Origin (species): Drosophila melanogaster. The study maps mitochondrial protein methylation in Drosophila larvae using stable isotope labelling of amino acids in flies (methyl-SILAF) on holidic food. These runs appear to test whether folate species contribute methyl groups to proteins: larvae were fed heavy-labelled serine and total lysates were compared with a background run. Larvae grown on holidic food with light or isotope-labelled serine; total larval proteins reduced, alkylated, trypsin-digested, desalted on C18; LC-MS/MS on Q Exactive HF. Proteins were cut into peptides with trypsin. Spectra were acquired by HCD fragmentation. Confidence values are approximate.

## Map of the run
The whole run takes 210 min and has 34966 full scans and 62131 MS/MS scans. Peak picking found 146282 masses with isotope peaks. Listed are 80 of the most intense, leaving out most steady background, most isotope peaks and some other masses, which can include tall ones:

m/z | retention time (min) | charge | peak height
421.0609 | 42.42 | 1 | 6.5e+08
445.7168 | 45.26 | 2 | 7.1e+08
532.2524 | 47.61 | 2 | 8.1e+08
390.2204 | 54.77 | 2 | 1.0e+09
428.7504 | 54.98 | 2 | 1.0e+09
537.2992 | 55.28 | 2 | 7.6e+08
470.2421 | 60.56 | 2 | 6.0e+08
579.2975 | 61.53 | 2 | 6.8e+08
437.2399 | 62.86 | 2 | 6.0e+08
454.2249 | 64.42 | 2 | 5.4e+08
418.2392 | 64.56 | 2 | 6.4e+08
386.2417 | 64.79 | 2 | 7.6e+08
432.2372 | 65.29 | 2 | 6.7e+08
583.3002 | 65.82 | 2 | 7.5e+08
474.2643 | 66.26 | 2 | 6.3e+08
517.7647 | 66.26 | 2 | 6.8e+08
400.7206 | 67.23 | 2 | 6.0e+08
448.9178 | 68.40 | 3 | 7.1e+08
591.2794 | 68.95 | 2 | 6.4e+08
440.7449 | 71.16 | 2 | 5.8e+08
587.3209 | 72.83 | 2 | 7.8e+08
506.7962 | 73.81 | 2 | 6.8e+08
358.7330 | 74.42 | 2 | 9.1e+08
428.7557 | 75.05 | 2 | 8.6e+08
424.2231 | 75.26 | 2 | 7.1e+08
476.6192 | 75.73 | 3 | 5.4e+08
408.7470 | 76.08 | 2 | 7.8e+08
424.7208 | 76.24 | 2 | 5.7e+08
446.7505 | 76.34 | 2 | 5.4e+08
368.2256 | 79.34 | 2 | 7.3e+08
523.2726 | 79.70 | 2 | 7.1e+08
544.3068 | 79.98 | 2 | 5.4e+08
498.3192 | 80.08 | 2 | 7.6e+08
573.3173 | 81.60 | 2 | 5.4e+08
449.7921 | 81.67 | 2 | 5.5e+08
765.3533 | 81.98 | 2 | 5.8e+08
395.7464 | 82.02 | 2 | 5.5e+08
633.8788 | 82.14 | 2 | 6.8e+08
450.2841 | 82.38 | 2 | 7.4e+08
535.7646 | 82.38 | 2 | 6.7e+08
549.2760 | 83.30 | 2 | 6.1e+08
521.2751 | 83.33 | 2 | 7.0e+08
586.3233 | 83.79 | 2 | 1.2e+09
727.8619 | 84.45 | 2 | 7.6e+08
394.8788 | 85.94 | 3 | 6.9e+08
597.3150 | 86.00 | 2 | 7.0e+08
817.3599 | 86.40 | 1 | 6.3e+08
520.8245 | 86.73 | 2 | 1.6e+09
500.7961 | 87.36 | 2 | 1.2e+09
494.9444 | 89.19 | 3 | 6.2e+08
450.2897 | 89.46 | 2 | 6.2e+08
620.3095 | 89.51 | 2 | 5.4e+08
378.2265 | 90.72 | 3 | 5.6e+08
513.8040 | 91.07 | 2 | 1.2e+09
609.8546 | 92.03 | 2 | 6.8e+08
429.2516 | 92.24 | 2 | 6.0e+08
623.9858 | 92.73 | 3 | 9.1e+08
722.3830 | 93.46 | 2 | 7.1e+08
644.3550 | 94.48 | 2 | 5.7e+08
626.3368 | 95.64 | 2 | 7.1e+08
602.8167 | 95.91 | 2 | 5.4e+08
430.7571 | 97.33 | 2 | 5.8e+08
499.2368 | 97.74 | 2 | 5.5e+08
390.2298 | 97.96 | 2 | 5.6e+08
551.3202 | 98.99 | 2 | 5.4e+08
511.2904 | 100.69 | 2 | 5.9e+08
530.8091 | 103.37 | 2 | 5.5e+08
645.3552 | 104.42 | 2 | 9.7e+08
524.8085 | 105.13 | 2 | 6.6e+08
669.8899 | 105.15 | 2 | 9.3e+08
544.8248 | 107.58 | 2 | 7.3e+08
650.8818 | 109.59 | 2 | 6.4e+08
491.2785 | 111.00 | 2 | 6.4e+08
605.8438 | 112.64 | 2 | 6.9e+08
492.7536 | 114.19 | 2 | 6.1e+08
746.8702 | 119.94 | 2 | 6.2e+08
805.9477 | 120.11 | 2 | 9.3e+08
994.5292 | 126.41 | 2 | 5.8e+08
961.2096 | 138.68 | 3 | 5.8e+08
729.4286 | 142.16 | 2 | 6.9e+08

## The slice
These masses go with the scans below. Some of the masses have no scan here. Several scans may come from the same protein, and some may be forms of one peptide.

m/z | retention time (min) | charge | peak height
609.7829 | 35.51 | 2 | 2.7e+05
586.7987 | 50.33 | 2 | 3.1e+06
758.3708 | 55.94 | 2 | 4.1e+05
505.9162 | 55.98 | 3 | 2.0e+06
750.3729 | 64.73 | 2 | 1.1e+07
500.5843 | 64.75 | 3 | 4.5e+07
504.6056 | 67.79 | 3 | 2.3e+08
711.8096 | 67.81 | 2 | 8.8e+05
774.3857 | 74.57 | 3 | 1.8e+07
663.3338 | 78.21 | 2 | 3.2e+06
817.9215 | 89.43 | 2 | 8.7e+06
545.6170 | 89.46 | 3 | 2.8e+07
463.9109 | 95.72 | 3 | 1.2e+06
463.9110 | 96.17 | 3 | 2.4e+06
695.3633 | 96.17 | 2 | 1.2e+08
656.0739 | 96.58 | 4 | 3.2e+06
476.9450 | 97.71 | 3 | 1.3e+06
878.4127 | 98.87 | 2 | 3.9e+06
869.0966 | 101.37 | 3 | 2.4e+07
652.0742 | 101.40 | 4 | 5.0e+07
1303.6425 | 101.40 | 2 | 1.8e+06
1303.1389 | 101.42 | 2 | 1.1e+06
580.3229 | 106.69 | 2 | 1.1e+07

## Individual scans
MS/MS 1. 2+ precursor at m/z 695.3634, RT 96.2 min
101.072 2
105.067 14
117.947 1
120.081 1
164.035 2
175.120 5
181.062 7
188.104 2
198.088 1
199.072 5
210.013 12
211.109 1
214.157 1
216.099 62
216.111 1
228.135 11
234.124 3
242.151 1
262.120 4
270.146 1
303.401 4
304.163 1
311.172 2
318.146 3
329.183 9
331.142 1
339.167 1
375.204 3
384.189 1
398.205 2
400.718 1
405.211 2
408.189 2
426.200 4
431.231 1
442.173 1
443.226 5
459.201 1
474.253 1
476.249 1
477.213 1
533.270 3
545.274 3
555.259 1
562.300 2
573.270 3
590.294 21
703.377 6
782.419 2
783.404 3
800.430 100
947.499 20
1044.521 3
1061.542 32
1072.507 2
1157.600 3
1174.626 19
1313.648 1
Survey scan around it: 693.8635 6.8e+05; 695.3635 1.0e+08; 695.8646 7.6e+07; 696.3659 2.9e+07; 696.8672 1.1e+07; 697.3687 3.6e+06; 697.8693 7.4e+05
Best candidate: SQINFPIGGATER (99%)
Protein: fumarate hydratase (Fum1, Q8SXM1)
Peak labels: 101.072 imm Q | 120.081 imm F | 175.120 y1 | 188.104 a2 | 198.088 b2-H2O | 199.072 b2-NH3 | 214.157 int(QI-CO) | 216.099 b2 | 228.135 int(IN) | 234.124 int(NF-CO) | 242.151 int(QI) | 262.120 int(NF) | 304.163 y2 | 311.172 b3-H2O | 329.183 b3 | 375.204 int(INF) | 400.718 y8 2+ | 405.211 y3 | 426.200 b4-NH3 | 443.226 b4 | 474.253 y9 2+ | 476.249 y4 | 533.270 y5 | 562.300 a5 | 573.270 b5-NH3 | 590.294 b5 | 703.377 y7 | 782.419 b7-H2O | 783.404 b7-NH3 | 800.430 b7 | 947.499 y9 | 1044.521 y10-NH3 | 1061.542 y10 | 1157.600 y11-NH3 | 1174.626 y11

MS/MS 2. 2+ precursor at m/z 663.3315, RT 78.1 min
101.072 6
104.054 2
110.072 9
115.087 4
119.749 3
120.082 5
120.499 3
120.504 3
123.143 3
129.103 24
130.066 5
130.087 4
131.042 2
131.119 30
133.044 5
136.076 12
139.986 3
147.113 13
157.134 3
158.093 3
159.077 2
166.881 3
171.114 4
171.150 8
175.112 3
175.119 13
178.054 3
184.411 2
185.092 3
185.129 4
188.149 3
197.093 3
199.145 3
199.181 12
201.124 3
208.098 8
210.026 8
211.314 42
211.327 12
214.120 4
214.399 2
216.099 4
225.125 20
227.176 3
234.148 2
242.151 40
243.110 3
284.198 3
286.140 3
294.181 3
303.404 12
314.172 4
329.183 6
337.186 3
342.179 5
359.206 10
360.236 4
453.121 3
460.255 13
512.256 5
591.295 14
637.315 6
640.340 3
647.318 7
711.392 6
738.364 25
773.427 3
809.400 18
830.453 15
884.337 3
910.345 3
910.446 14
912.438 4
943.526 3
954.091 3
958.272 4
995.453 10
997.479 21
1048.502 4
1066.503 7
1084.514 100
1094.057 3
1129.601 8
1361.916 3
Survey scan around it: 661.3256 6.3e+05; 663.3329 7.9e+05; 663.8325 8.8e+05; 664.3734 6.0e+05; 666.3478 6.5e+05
Best candidate: LQSSTAFMTPSR (99%)
Protein: Mitochondrial carrier protein Rim2 (Rim2, Q9VQ37)
Peak labels: 101.072 imm Q | 104.054 imm M | 120.082 imm F | 158.093 y1-NH3 | 175.119 y1 | 185.092 int(PS) | 216.099 int(QS) | 225.125 b2-NH3 | 242.151 b2 | 286.140 int(TPS) | 329.183 b3 | 342.179 y3-NH3 | 359.206 y3 | 460.255 y4 | 591.295 y5 | 738.364 y6 | 809.400 y7 | 910.446 y8 | 997.479 y9 | 1066.503 y10-H2O | 1084.514 y10

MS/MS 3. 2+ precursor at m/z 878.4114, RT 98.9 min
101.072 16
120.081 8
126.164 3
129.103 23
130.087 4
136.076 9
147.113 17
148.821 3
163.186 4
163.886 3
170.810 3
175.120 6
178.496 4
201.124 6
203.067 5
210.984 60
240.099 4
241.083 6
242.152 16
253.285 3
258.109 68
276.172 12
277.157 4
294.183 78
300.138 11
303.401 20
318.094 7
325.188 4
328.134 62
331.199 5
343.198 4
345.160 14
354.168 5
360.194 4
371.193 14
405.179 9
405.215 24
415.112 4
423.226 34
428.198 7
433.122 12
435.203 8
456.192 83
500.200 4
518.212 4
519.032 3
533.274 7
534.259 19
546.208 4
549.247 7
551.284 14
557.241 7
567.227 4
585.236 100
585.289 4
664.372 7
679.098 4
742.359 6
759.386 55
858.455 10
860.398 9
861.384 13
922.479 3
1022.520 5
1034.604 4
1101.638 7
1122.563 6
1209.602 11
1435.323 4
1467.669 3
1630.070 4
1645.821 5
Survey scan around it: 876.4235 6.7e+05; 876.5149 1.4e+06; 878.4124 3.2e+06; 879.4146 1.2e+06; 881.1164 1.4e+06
Best candidate: SDDDLSTYVPLNGAC[Carbamidomethyl]K via the M+1 peak (90%)
Protein: LD26327p (CG7298, Q7Z2C7)
Peak labels: 129.103 y1-H2O | 130.087 y1-NH3 | 136.076 imm Y | 147.113 y1 | 203.067 b2 | 318.094 b3 | 415.112 b4-H2O | 433.122 b4 | 435.203 y4 | 518.212 a5 | 546.208 b5 | 549.247 y5 | 742.359 y7-NH3 | 759.386 y7 | 858.455 y8 | 1122.563 y10 | 1209.602 y11

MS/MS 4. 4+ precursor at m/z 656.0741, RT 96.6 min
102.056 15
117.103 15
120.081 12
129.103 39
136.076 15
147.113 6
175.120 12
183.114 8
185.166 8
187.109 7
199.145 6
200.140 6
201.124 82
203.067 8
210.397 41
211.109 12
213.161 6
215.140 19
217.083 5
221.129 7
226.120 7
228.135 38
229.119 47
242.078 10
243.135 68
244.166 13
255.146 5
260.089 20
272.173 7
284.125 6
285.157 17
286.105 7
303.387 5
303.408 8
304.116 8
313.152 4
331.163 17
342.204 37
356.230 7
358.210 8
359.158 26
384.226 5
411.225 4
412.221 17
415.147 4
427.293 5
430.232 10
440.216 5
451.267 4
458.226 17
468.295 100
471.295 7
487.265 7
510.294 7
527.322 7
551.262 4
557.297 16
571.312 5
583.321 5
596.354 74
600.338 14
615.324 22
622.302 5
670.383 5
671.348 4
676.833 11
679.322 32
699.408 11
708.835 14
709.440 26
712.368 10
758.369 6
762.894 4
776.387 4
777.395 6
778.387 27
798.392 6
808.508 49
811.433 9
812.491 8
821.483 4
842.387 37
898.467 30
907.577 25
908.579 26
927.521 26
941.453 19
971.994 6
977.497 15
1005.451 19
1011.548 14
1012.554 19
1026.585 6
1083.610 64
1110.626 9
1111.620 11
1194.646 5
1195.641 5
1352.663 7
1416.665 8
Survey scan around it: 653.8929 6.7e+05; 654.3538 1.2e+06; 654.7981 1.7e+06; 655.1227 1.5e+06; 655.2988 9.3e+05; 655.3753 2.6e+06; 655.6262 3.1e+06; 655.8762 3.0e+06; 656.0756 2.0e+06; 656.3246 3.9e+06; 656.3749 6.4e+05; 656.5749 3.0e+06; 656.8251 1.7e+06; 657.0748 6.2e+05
Best candidate: VESDTFGELKVPADKYYGAQTM[Oxidation]R (90%)
Protein: fumarate hydratase (Fum1, Q8SXM1)
Peak labels: 102.056 imm E | 120.081 imm F | 136.076 imm Y | 175.120 y1 | 201.124 a2 | 211.109 b2-H2O | 229.119 b2 | 284.125 int(PAD) | 286.105 int(SDT-H2O) | 304.116 int(SDT) | 331.163 y6-H2O 2+ | 412.221 int(PADK) | 487.265 y4-CH4SO | 551.262 y4 | 615.324 y6-CH4SO | 622.302 y5 | 676.833 y12-CH4SO 2+ | 679.322 y6 | 708.835 y12 2+ | 758.369 y13 2+ | 778.387 y7-CH4SO | 798.392 y21 3+ | 842.387 y7 | 941.453 y8-CH4SO | 1005.451 y8 | 1352.663 y12-CH4SO | 1416.665 y12
Looks chimeric with: VQGVDLVEINPK/2 at m/z 655.87, with 147.113 y1 | 228.135 b2 | 244.166 y2 | 285.157 b3 | 358.210 y3 | 384.226 b4 | 471.295 y4 | 600.338 y5 | 699.408 y6 | 812.491 y7 | 927.521 y8 | 1026.585 y9 | 1083.610 y10

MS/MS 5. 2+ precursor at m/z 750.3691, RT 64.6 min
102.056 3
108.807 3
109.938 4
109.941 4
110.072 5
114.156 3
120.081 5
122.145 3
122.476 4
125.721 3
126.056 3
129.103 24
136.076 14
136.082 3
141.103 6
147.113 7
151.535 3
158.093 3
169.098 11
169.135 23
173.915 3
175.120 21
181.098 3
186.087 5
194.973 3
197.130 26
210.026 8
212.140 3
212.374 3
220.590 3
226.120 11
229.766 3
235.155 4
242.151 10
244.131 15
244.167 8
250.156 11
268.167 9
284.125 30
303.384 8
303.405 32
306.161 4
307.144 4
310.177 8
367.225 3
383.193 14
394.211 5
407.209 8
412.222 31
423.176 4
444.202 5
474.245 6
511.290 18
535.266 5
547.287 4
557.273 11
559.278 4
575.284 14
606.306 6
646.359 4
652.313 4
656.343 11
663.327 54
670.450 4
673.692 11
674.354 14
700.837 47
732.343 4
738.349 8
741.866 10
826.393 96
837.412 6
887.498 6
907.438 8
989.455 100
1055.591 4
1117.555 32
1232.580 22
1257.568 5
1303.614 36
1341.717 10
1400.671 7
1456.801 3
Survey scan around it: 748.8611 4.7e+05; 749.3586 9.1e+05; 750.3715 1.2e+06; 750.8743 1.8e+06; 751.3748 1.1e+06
Best candidate: VPADKYYGAQTMR (90%)
Protein: fumarate hydratase (Fum1, Q8SXM1)
Peak labels: 136.076 imm Y | 141.103 int(PA-CO) | 158.093 y1-NH3 | 169.098 int(PA) | 169.135 a2 | 175.120 y1 | 197.130 b2 | 244.131 int(DK) | 250.156 b3-H2O | 268.167 b3 | 284.125 int(PAD) | 306.161 y2 | 383.193 b4 | 407.209 y3 | 412.222 int(PADK) | 511.290 b5 | 535.266 y4 | 559.278 y9 2+ | 575.284 int(PADKY) | 606.306 y5 | 646.359 a6 | 652.313 y11 2+ | 656.343 b6-H2O | 663.327 y6 | 674.354 b6 | 700.837 y12 2+ | 738.349 int(PADKYY) | 741.866 p-NH3 2+ | 826.393 y7 | 837.412 b7 | 989.455 y8 | 1117.555 y9 | 1232.580 y10 | 1303.614 y11 | 1400.671 y12

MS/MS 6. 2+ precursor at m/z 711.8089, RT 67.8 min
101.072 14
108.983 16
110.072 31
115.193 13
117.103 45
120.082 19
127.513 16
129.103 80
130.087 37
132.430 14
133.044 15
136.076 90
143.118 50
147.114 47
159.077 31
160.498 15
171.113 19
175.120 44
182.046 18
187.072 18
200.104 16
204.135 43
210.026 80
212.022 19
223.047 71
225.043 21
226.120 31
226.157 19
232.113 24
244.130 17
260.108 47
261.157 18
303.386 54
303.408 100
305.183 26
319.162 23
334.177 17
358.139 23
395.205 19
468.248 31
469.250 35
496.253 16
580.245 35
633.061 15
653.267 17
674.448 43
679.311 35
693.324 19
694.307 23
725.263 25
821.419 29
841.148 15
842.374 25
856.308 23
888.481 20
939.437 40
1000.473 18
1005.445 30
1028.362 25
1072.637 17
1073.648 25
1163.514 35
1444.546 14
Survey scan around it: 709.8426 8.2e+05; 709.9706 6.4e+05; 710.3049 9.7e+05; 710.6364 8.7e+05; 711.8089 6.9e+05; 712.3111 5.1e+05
Best candidate: VC[Carbamidomethyl]GTYYVC[Carbamidomethyl]TN[Deamidated]GK (99%)
Protein: LD26327p (CG7298, Q7Z2C7)
Peak labels: 129.103 y1-H2O | 130.087 y1-NH3 | 133.044 imm C(cam) | 136.076 imm Y | 147.114 y1 | 204.135 y2 | 232.113 a2 | 260.108 b2 | 319.162 y3 | 580.245 y5 | 653.267 y11-H2O 2+ | 679.311 y6 | 842.374 y7 | 1005.445 y8 | 1163.514 y10

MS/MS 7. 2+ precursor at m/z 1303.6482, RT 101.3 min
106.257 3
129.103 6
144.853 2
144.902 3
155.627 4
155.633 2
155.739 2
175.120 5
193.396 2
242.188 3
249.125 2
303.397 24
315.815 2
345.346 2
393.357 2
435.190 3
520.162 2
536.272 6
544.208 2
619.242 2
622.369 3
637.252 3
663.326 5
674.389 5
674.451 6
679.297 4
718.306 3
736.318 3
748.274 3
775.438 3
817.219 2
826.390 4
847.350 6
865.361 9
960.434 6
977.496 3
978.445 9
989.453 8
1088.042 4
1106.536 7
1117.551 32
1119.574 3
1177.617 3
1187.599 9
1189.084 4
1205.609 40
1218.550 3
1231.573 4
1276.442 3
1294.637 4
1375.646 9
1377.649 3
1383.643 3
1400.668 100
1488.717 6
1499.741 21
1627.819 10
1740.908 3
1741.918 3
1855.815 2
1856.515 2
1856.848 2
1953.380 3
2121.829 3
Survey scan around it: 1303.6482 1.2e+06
Best candidate: VESDTFGELKVPADKYYGAQTMR via the M+1 peak (99%)
Protein: fumarate hydratase (Fum1, Q8SXM1)
Peak labels: 175.120 y1 | 242.188 int(LK) | 249.125 int(TF) | 435.190 int(TFGE) | 663.326 y6 | 679.297 b6 | 718.306 b7-H2O | 736.318 b7 | 826.390 y7 | 847.350 b8-H2O | 865.361 b8 | 960.434 b9-H2O | 978.445 b9 | 989.453 y8 | 1106.536 b10 | 1117.551 y9 | 1177.617 a11 | 1187.599 b11-H2O | 1189.084 y21 2+ | 1205.609 b11 | 1294.637 p-NH3 2+ | 1383.643 y12-NH3 | 1400.668 y12 | 1488.717 b14 | 1499.741 y13 | 1627.819 y14 | 1740.908 y15 | 1741.918 y15 13C

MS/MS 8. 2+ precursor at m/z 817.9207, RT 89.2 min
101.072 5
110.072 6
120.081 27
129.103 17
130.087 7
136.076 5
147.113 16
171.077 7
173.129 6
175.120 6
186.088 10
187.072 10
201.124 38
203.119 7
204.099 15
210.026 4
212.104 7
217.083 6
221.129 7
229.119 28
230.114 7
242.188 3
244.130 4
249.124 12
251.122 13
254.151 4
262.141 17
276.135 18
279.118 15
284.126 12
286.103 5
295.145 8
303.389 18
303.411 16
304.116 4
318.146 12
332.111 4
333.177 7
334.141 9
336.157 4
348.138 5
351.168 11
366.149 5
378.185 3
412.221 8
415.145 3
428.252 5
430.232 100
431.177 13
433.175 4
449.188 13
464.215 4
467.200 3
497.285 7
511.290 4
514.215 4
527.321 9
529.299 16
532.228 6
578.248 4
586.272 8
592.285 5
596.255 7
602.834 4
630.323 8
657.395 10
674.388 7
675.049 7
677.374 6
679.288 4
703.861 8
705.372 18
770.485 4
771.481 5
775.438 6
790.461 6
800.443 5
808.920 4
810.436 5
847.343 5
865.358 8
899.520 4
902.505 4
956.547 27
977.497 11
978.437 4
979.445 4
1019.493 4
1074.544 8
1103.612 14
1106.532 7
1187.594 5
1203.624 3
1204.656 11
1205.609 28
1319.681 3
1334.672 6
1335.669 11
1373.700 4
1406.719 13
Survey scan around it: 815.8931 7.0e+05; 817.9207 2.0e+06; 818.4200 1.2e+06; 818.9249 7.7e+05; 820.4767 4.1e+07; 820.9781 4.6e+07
Best candidate: VESDTFGELKVPADK (99%)
Protein: fumarate hydratase (Fum1, Q8SXM1)
Peak labels: 120.081 imm F | 129.103 y1-H2O | 130.087 y1-NH3 | 147.113 y1 | 187.072 int(GE) | 201.124 a2 | 217.083 int(ES) | 221.129 int(TF-CO) | 229.119 b2 | 242.188 int(LK) | 244.130 y2-H2O | 249.124 int(TF) | 262.141 y2 | 284.126 int(PAD) | 286.103 int(SDT-H2O) | 304.116 int(SDT) | 332.111 int(ESD) | 333.177 y3 | 334.141 int(FGE) | 412.221 y4-H2O | 428.252 int(GELK) | 430.232 y4 | 431.177 b4 | 511.290 y5-H2O | 514.215 b5-H2O | 529.299 y5 | 532.228 b5 | 602.834 y11 2+ | 657.395 y6 | 679.288 b6 | 703.861 y13 2+ | 770.485 y7 | 808.920 p-H2O 2+ | 847.343 b8-H2O | 865.358 b8 | 899.520 y8 | 956.547 y9 | 978.437 b9 | 979.445 b9 13C | 1103.612 y10 | 1106.532 b10 | 1187.594 b11-H2O | 1204.656 y11 | 1205.609 b11 | 1319.681 y12 | 1373.700 b13 | 1406.719 y13

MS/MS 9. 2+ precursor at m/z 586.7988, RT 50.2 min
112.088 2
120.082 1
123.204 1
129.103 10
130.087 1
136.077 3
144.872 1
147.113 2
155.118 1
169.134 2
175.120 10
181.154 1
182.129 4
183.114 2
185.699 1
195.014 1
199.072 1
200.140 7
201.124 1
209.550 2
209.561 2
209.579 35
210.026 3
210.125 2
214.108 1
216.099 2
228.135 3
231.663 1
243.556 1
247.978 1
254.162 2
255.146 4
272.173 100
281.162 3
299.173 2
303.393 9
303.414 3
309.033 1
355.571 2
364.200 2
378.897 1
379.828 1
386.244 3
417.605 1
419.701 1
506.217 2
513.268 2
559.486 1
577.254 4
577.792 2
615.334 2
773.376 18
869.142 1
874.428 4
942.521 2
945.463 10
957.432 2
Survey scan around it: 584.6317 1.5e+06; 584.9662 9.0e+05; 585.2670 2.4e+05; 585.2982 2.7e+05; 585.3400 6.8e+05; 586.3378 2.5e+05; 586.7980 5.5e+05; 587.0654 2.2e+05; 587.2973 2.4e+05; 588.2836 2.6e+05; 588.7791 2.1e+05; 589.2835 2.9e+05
Best candidate: QVATPVAGC[Carbamidomethyl]NR (99%)
Protein: LD26327p (CG7298, Q7Z2C7)
Peak labels: 112.088 imm R-NH3 | 175.120 y1 | 200.140 a2 | 210.125 b2-H2O | 228.135 b2 | 281.162 b3-H2O | 299.173 b3 | 506.217 y4 | 577.254 y5 | 577.792 p-H2O 2+ | 773.376 y7 | 874.428 y8 | 945.463 y9

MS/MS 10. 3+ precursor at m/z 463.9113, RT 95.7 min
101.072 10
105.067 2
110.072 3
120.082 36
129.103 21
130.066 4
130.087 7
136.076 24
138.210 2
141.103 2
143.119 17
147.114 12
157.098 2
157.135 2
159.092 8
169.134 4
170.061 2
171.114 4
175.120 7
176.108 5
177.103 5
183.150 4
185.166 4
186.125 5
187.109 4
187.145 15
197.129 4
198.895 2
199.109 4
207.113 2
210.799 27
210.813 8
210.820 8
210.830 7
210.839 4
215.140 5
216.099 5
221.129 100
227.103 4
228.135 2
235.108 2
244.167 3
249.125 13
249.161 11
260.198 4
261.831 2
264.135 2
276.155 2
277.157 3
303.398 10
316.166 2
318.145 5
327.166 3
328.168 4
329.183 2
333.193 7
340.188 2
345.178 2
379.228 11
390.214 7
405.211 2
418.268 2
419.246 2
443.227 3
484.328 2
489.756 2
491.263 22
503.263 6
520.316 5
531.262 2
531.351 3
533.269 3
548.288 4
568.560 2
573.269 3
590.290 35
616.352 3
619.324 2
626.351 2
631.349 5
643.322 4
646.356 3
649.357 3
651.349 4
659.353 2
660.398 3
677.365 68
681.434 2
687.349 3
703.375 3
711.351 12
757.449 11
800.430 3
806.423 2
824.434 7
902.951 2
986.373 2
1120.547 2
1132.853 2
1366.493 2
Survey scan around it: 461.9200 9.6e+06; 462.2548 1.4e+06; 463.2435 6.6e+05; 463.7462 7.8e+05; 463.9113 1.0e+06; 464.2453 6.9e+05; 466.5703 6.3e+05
Same neutral mass as scan 1, at another charge. Shared peaks include that scan's b3, b4, b5, b7, y1, y3, y5 and y7.
Best candidate: SQINFPIGGATER (99%)
Protein: fumarate hydratase (Fum1, Q8SXM1)
Peak labels: 101.072 imm Q | 120.082 imm F | 175.120 y1 | 216.099 b2 | 329.183 b3 | 405.211 y3 | 443.227 b4 | 533.269 y5 | 573.269 b5-NH3 | 590.290 b5 | 659.353 a6 | 687.349 b6 | 703.375 y7 | 800.430 b7
Looks chimeric with: TFSVTGWK/2 at m/z 463.24, with 147.114 y1 | 249.125 b2 | 333.193 y2 | 390.214 y3 | 491.263 y4 | 677.365 y6 | 824.434 y7

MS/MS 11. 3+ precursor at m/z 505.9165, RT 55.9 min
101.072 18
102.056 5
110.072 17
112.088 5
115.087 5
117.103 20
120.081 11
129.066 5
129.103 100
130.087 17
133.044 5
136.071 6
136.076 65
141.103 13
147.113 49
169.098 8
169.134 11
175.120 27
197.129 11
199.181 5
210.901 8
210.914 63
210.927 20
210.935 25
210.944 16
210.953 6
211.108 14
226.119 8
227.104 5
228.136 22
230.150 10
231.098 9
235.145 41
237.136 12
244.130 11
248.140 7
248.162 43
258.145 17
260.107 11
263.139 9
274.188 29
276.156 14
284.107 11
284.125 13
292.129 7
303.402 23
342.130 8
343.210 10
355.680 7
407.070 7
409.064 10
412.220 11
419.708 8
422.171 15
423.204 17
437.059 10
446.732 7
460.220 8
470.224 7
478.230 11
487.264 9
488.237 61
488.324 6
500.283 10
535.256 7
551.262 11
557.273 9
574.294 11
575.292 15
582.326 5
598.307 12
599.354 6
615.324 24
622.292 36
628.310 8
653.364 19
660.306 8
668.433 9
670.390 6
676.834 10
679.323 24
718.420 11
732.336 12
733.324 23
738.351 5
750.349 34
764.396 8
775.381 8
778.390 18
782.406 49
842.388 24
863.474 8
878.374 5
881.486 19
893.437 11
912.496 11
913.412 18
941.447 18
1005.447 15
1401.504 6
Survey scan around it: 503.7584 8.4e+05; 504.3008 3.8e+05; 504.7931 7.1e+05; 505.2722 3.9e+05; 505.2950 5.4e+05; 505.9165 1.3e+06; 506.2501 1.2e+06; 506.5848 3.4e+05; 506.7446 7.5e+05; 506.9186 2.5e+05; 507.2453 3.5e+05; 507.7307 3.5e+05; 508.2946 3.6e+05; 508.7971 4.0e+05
Relative to scan 5, this peptide measures about 16.00 Da heavier. The peaks in common include that scan's b2 and y1. Moved by the same mass: scan 5's y3 to 423.204, y4 to 551.262, y6 to 679.323, y7 to 842.388, y8 to 1005.447.
Best candidate: VPADKYYGAQTM[Oxidation]R (99%)
Protein: fumarate hydratase (Fum1, Q8SXM1)
Peak labels: 101.072 imm Q | 112.088 imm R-NH3 | 136.076 imm Y | 169.134 a2 | 175.120 y1 | 197.129 b2 | 423.204 y3 | 487.264 y4-CH4SO | 551.262 y4 | 615.324 y6-CH4SO | 622.292 y5 | 628.310 y11-CH4SO 2+ | 660.306 y11 2+ | 679.323 y6 | 778.390 y7-CH4SO | 842.388 y7 | 941.447 y8-CH4SO | 1005.447 y8
Looks chimeric with: VYQSLC[Carbamidomethyl]DK/2 at m/z 506.75, with 147.113 y1 | 263.139 b2 | 422.171 y3 | 478.230 b4 | 535.256 y4 | 750.349 y6 | 913.412 y7

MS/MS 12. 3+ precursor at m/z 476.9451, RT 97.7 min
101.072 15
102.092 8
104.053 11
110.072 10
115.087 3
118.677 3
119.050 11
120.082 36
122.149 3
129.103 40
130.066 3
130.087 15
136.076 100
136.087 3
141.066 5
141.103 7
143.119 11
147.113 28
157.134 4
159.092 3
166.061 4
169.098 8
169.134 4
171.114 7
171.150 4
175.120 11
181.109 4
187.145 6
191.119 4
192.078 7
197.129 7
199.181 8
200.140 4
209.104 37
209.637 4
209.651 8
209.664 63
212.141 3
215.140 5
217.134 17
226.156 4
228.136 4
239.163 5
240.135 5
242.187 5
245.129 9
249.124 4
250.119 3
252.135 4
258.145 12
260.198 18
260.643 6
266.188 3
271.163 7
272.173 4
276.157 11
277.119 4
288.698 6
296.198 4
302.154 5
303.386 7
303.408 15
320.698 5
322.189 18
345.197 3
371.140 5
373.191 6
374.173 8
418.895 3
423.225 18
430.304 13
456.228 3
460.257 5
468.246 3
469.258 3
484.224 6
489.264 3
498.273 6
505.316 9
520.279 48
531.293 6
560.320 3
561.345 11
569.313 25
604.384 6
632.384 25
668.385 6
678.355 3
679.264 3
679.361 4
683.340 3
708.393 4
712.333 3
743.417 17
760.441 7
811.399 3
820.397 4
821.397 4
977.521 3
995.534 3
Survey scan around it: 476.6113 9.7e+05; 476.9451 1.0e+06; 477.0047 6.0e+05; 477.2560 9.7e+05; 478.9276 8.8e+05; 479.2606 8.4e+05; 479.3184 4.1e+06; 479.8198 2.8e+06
Best candidate: M[Oxidation]PKPVVQAMGILK via the M+1 peak (95%)
Protein: fumarate hydratase (Fum1, Q8SXM1)
Peak labels: 101.072 imm Q | 104.053 imm M | 129.103 y1-H2O | 130.087 y1-NH3 | 147.113 y1 | 187.145 y3 2+ | 242.187 y2-H2O | 260.198 y2 | 276.157 b5-H2O 2+ | 296.198 int(PVV) | 302.154 int(MGI) | 345.197 a3 | 373.191 b3 | 430.304 y4 | 505.316 b5-CH4SO | 561.345 y5 | 569.313 b5 | 604.384 b6-CH4SO | 632.384 y6 | 668.385 b6 | 743.417 y7-NH3 | 760.441 y7

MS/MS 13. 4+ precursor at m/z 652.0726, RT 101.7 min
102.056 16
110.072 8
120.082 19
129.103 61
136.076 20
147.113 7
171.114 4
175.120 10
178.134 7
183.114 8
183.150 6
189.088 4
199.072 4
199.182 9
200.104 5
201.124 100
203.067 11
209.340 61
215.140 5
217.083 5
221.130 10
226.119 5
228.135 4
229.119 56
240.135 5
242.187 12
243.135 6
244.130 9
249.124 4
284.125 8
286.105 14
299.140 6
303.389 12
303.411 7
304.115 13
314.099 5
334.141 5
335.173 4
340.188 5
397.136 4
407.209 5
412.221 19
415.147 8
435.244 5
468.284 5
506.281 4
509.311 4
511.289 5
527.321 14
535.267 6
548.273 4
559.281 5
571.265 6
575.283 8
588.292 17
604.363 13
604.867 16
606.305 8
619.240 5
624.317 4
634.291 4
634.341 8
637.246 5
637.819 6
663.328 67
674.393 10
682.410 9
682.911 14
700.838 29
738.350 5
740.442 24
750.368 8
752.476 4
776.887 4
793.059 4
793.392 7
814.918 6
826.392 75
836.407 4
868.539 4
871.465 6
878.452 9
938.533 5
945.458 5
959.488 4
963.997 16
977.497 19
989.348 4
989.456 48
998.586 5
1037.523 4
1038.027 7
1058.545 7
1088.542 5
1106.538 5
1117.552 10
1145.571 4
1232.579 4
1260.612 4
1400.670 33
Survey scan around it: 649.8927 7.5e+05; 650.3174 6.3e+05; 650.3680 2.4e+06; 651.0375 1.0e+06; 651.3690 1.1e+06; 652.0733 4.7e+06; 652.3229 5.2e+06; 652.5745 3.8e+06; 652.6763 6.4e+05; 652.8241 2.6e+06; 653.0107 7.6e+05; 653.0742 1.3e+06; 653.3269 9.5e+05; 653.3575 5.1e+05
Relative to scan 4, the neutral mass is about 16.01 Da lighter. The peaks in common include that scan's b2 and y1. Moved by the same mass: that scan's y4 to 535.267, y5 to 606.305, y6 to 663.328, y7 to 826.392, y8 to 989.456.
Best candidate: VESDTFGELKVPADKYYGAQTMR (99%)
Protein: fumarate hydratase (Fum1, Q8SXM1)
Peak labels: 102.056 imm E | 120.082 imm F | 136.076 imm Y | 175.120 y1 | 189.088 int(ES-CO) | 199.072 int(ES-H2O) | 200.104 int(AQ) | 201.124 a2 | 203.067 int(SD) | 215.140 int(EL-CO) | 217.083 int(ES) | 221.130 int(TF-CO) | 229.119 b2 | 242.187 int(LK) | 243.135 int(EL) | 244.130 int(DK) | 249.124 int(TF) | 284.125 int(PAD) | 286.105 int(SDT-H2O) | 304.115 int(SDT) | 334.141 int(FGE) | 407.209 y3 | 412.221 int(PADK) | 535.267 y4 | 559.281 y9 2+ | 575.283 int(PADKY) | 588.292 y5-H2O | 606.305 y5 | 663.328 y6 | 700.838 y12 2+ | 738.350 int(PADKYY) | 750.368 y13 2+ | 793.059 y21 3+ | 793.392 y21 3+ 13C | 826.392 y7 | 963.997 y17 2+ | 989.456 y8 | 1037.523 y18 2+ | 1038.027 y18 2+ 13C | 1106.538 b10 | 1117.552 y9 | 1145.571 y20 2+ | 1232.579 y10 | 1400.670 y12

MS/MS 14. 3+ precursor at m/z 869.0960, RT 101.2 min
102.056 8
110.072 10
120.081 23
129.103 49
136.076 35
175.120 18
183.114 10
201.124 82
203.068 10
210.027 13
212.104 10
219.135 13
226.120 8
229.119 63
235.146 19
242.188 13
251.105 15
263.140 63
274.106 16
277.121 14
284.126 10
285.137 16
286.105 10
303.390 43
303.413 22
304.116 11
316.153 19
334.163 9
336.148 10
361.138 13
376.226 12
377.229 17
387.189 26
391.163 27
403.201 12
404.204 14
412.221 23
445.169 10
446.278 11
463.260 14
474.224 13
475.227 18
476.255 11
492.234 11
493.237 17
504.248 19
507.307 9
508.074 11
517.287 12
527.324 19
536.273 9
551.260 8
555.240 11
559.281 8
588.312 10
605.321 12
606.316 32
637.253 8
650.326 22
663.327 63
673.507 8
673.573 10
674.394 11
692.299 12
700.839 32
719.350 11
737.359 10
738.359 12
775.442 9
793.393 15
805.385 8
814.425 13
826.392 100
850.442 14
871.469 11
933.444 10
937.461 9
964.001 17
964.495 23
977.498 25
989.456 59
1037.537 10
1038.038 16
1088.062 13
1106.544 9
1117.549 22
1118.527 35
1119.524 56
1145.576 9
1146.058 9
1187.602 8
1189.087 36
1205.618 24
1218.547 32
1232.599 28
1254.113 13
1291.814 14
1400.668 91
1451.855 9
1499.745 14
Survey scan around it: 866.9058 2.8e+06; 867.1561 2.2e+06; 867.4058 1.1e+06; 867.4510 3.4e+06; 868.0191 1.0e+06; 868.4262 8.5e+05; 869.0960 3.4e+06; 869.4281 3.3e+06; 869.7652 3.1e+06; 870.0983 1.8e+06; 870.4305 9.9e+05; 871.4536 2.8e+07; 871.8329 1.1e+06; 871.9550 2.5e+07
Same neutral mass as scan 13, in a different charge state. The peaks in common include scan 13's y9, y9 2+, y10, y12, y12 2+, y17 2+, y18 2+ and y20 2+.
Best candidate: VESDTFGELKVPADKYYGAQTMR (99%)
Protein: fumarate hydratase (Fum1, Q8SXM1)
Peak labels: 102.056 imm E | 120.081 imm F | 136.076 imm Y | 175.120 y1 | 201.124 a2 | 229.119 b2 | 284.126 int(PAD) | 286.105 int(SDT-H2O) | 304.116 int(SDT) | 316.153 b3 | 412.221 int(PADK) | 559.281 y9 2+ | 606.316 y5 | 663.327 y6 | 700.839 y12 2+ | 814.425 y14 2+ | 826.392 y7 | 964.001 y17 2+ | 964.495 y17 2+ 13C | 989.456 y8 | 1037.537 y18 2+ | 1038.038 y18 2+ 13C | 1088.062 y19 2+ | 1106.544 b10 | 1117.549 y9 | 1145.576 y20 2+ | 1187.602 b11-H2O | 1189.087 y21 2+ | 1205.618 b11 | 1232.599 y10 | 1400.668 y12 | 1499.745 y13
Looks chimeric with: FENLIGQQLHYC[Carbamidomethyl]GR/2 at m/z 867.93, with 277.121 b2 | 391.163 b3 | 504.248 b4 | 555.240 y4 | 692.299 y5 | 805.385 y6 | 933.444 y7 | 1118.527 y9

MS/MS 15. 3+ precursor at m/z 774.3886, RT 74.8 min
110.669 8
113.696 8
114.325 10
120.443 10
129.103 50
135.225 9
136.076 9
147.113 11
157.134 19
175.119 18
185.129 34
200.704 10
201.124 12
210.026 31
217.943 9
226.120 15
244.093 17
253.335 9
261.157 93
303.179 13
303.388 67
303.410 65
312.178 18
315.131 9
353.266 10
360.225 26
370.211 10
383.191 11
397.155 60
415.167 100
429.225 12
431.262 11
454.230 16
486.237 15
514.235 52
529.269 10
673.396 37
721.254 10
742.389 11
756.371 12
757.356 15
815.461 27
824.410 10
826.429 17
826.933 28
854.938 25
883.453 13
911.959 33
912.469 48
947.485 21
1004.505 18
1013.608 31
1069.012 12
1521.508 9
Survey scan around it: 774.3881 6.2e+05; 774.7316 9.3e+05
Best candidate: LAENAGGGPANGGQSELLRPEQR (90%)
Protein: Mitochondrial carrier protein Rim2 (Rim2, Q9VQ37)
Peak labels: 157.134 a2 | 175.119 y1 | 185.129 b2 | 303.179 y2 | 529.269 y4 | 742.389 y13 2+ | 826.429 y15 2+ | 826.933 y15 2+ 13C | 854.938 y16 2+ | 883.453 y17 2+ | 911.959 y18 2+ | 912.469 y18 2+ 13C | 947.485 y19 2+ | 1004.505 y20 2+ | 1069.012 y21 2+

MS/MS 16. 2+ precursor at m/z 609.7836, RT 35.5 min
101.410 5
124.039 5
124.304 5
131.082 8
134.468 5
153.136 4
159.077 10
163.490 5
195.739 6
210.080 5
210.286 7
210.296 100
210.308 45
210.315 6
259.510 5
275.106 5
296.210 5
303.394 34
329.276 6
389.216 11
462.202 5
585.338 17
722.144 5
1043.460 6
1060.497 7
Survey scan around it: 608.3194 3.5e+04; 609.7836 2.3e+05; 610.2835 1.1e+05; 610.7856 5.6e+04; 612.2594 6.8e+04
Best candidate: SAGSGNC[Carbamidomethyl]PVNQK (90%)
Protein: LD26327p (CG7298, Q7Z2C7)
Peak labels: 131.082 a2 | 159.077 b2 | 389.216 y3 | 585.338 y5 | 1043.460 y10-NH3 | 1060.497 y10

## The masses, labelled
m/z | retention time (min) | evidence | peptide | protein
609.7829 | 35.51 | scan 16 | SAGSGNC[Carbamidomethyl]PVNQK | LD26327p (Q7Z2C7)
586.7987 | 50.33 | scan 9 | QVATPVAGC[Carbamidomethyl]NR | LD26327p (Q7Z2C7)
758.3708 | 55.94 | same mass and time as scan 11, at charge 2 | VPADKYYGAQTM[Oxidation]R | Fum1
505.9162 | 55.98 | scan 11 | VPADKYYGAQTM[Oxidation]R | Fum1
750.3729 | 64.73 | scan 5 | VPADKYYGAQTMR | Fum1
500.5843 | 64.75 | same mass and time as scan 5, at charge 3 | VPADKYYGAQTMR | Fum1
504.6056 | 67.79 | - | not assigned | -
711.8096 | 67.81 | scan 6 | VC[Carbamidomethyl]GTYYVC[Carbamidomethyl]TN[Deamidated]GK | LD26327p (Q7Z2C7)
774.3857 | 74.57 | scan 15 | LAENAGGGPANGGQSELLRPEQR | Rim2
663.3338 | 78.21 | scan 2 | LQSSTAFMTPSR | Rim2
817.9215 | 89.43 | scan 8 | VESDTFGELKVPADK | Fum1
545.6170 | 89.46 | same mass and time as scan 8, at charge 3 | VESDTFGELKVPADK | Fum1
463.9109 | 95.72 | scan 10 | SQINFPIGGATER | Fum1
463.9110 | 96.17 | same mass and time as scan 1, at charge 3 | SQINFPIGGATER | Fum1
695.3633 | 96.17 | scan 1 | SQINFPIGGATER | Fum1
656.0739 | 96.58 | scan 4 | VESDTFGELKVPADKYYGAQTM[Oxidation]R | Fum1
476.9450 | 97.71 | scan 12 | M[Oxidation]PKPVVQAMGILK via the M+1 peak | Fum1
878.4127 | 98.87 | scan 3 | SDDDLSTYVPLNGAC[Carbamidomethyl]K via the M+1 peak | LD26327p (Q7Z2C7)
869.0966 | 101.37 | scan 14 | VESDTFGELKVPADKYYGAQTMR | Fum1
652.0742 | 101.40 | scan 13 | VESDTFGELKVPADKYYGAQTMR | Fum1
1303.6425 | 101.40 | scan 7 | VESDTFGELKVPADKYYGAQTMR via the M+1 peak | Fum1
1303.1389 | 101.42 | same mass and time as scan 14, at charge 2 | VESDTFGELKVPADKYYGAQTMR | Fum1
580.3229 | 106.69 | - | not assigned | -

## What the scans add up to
- Scans 1, 4, 5, 7, 8, 10, 11, 12, 13 and 14: 5 peptides of fumarate hydratase (Fum1, Q8SXM1). These scans cover residues 36-84 of its 495 residues.
- Scans 2 and 15: 2 peptides of Mitochondrial carrier protein Rim2 (Rim2, Q9VQ37). These scans cover residues 36-70 of its 365 residues.
- Scans 3, 6, 9 and 16: 4 peptides of LD26327p (CG7298, Q7Z2C7). These scans cover residues 140-151, 264-275, 298-308 and 357-372 of its 390 residues.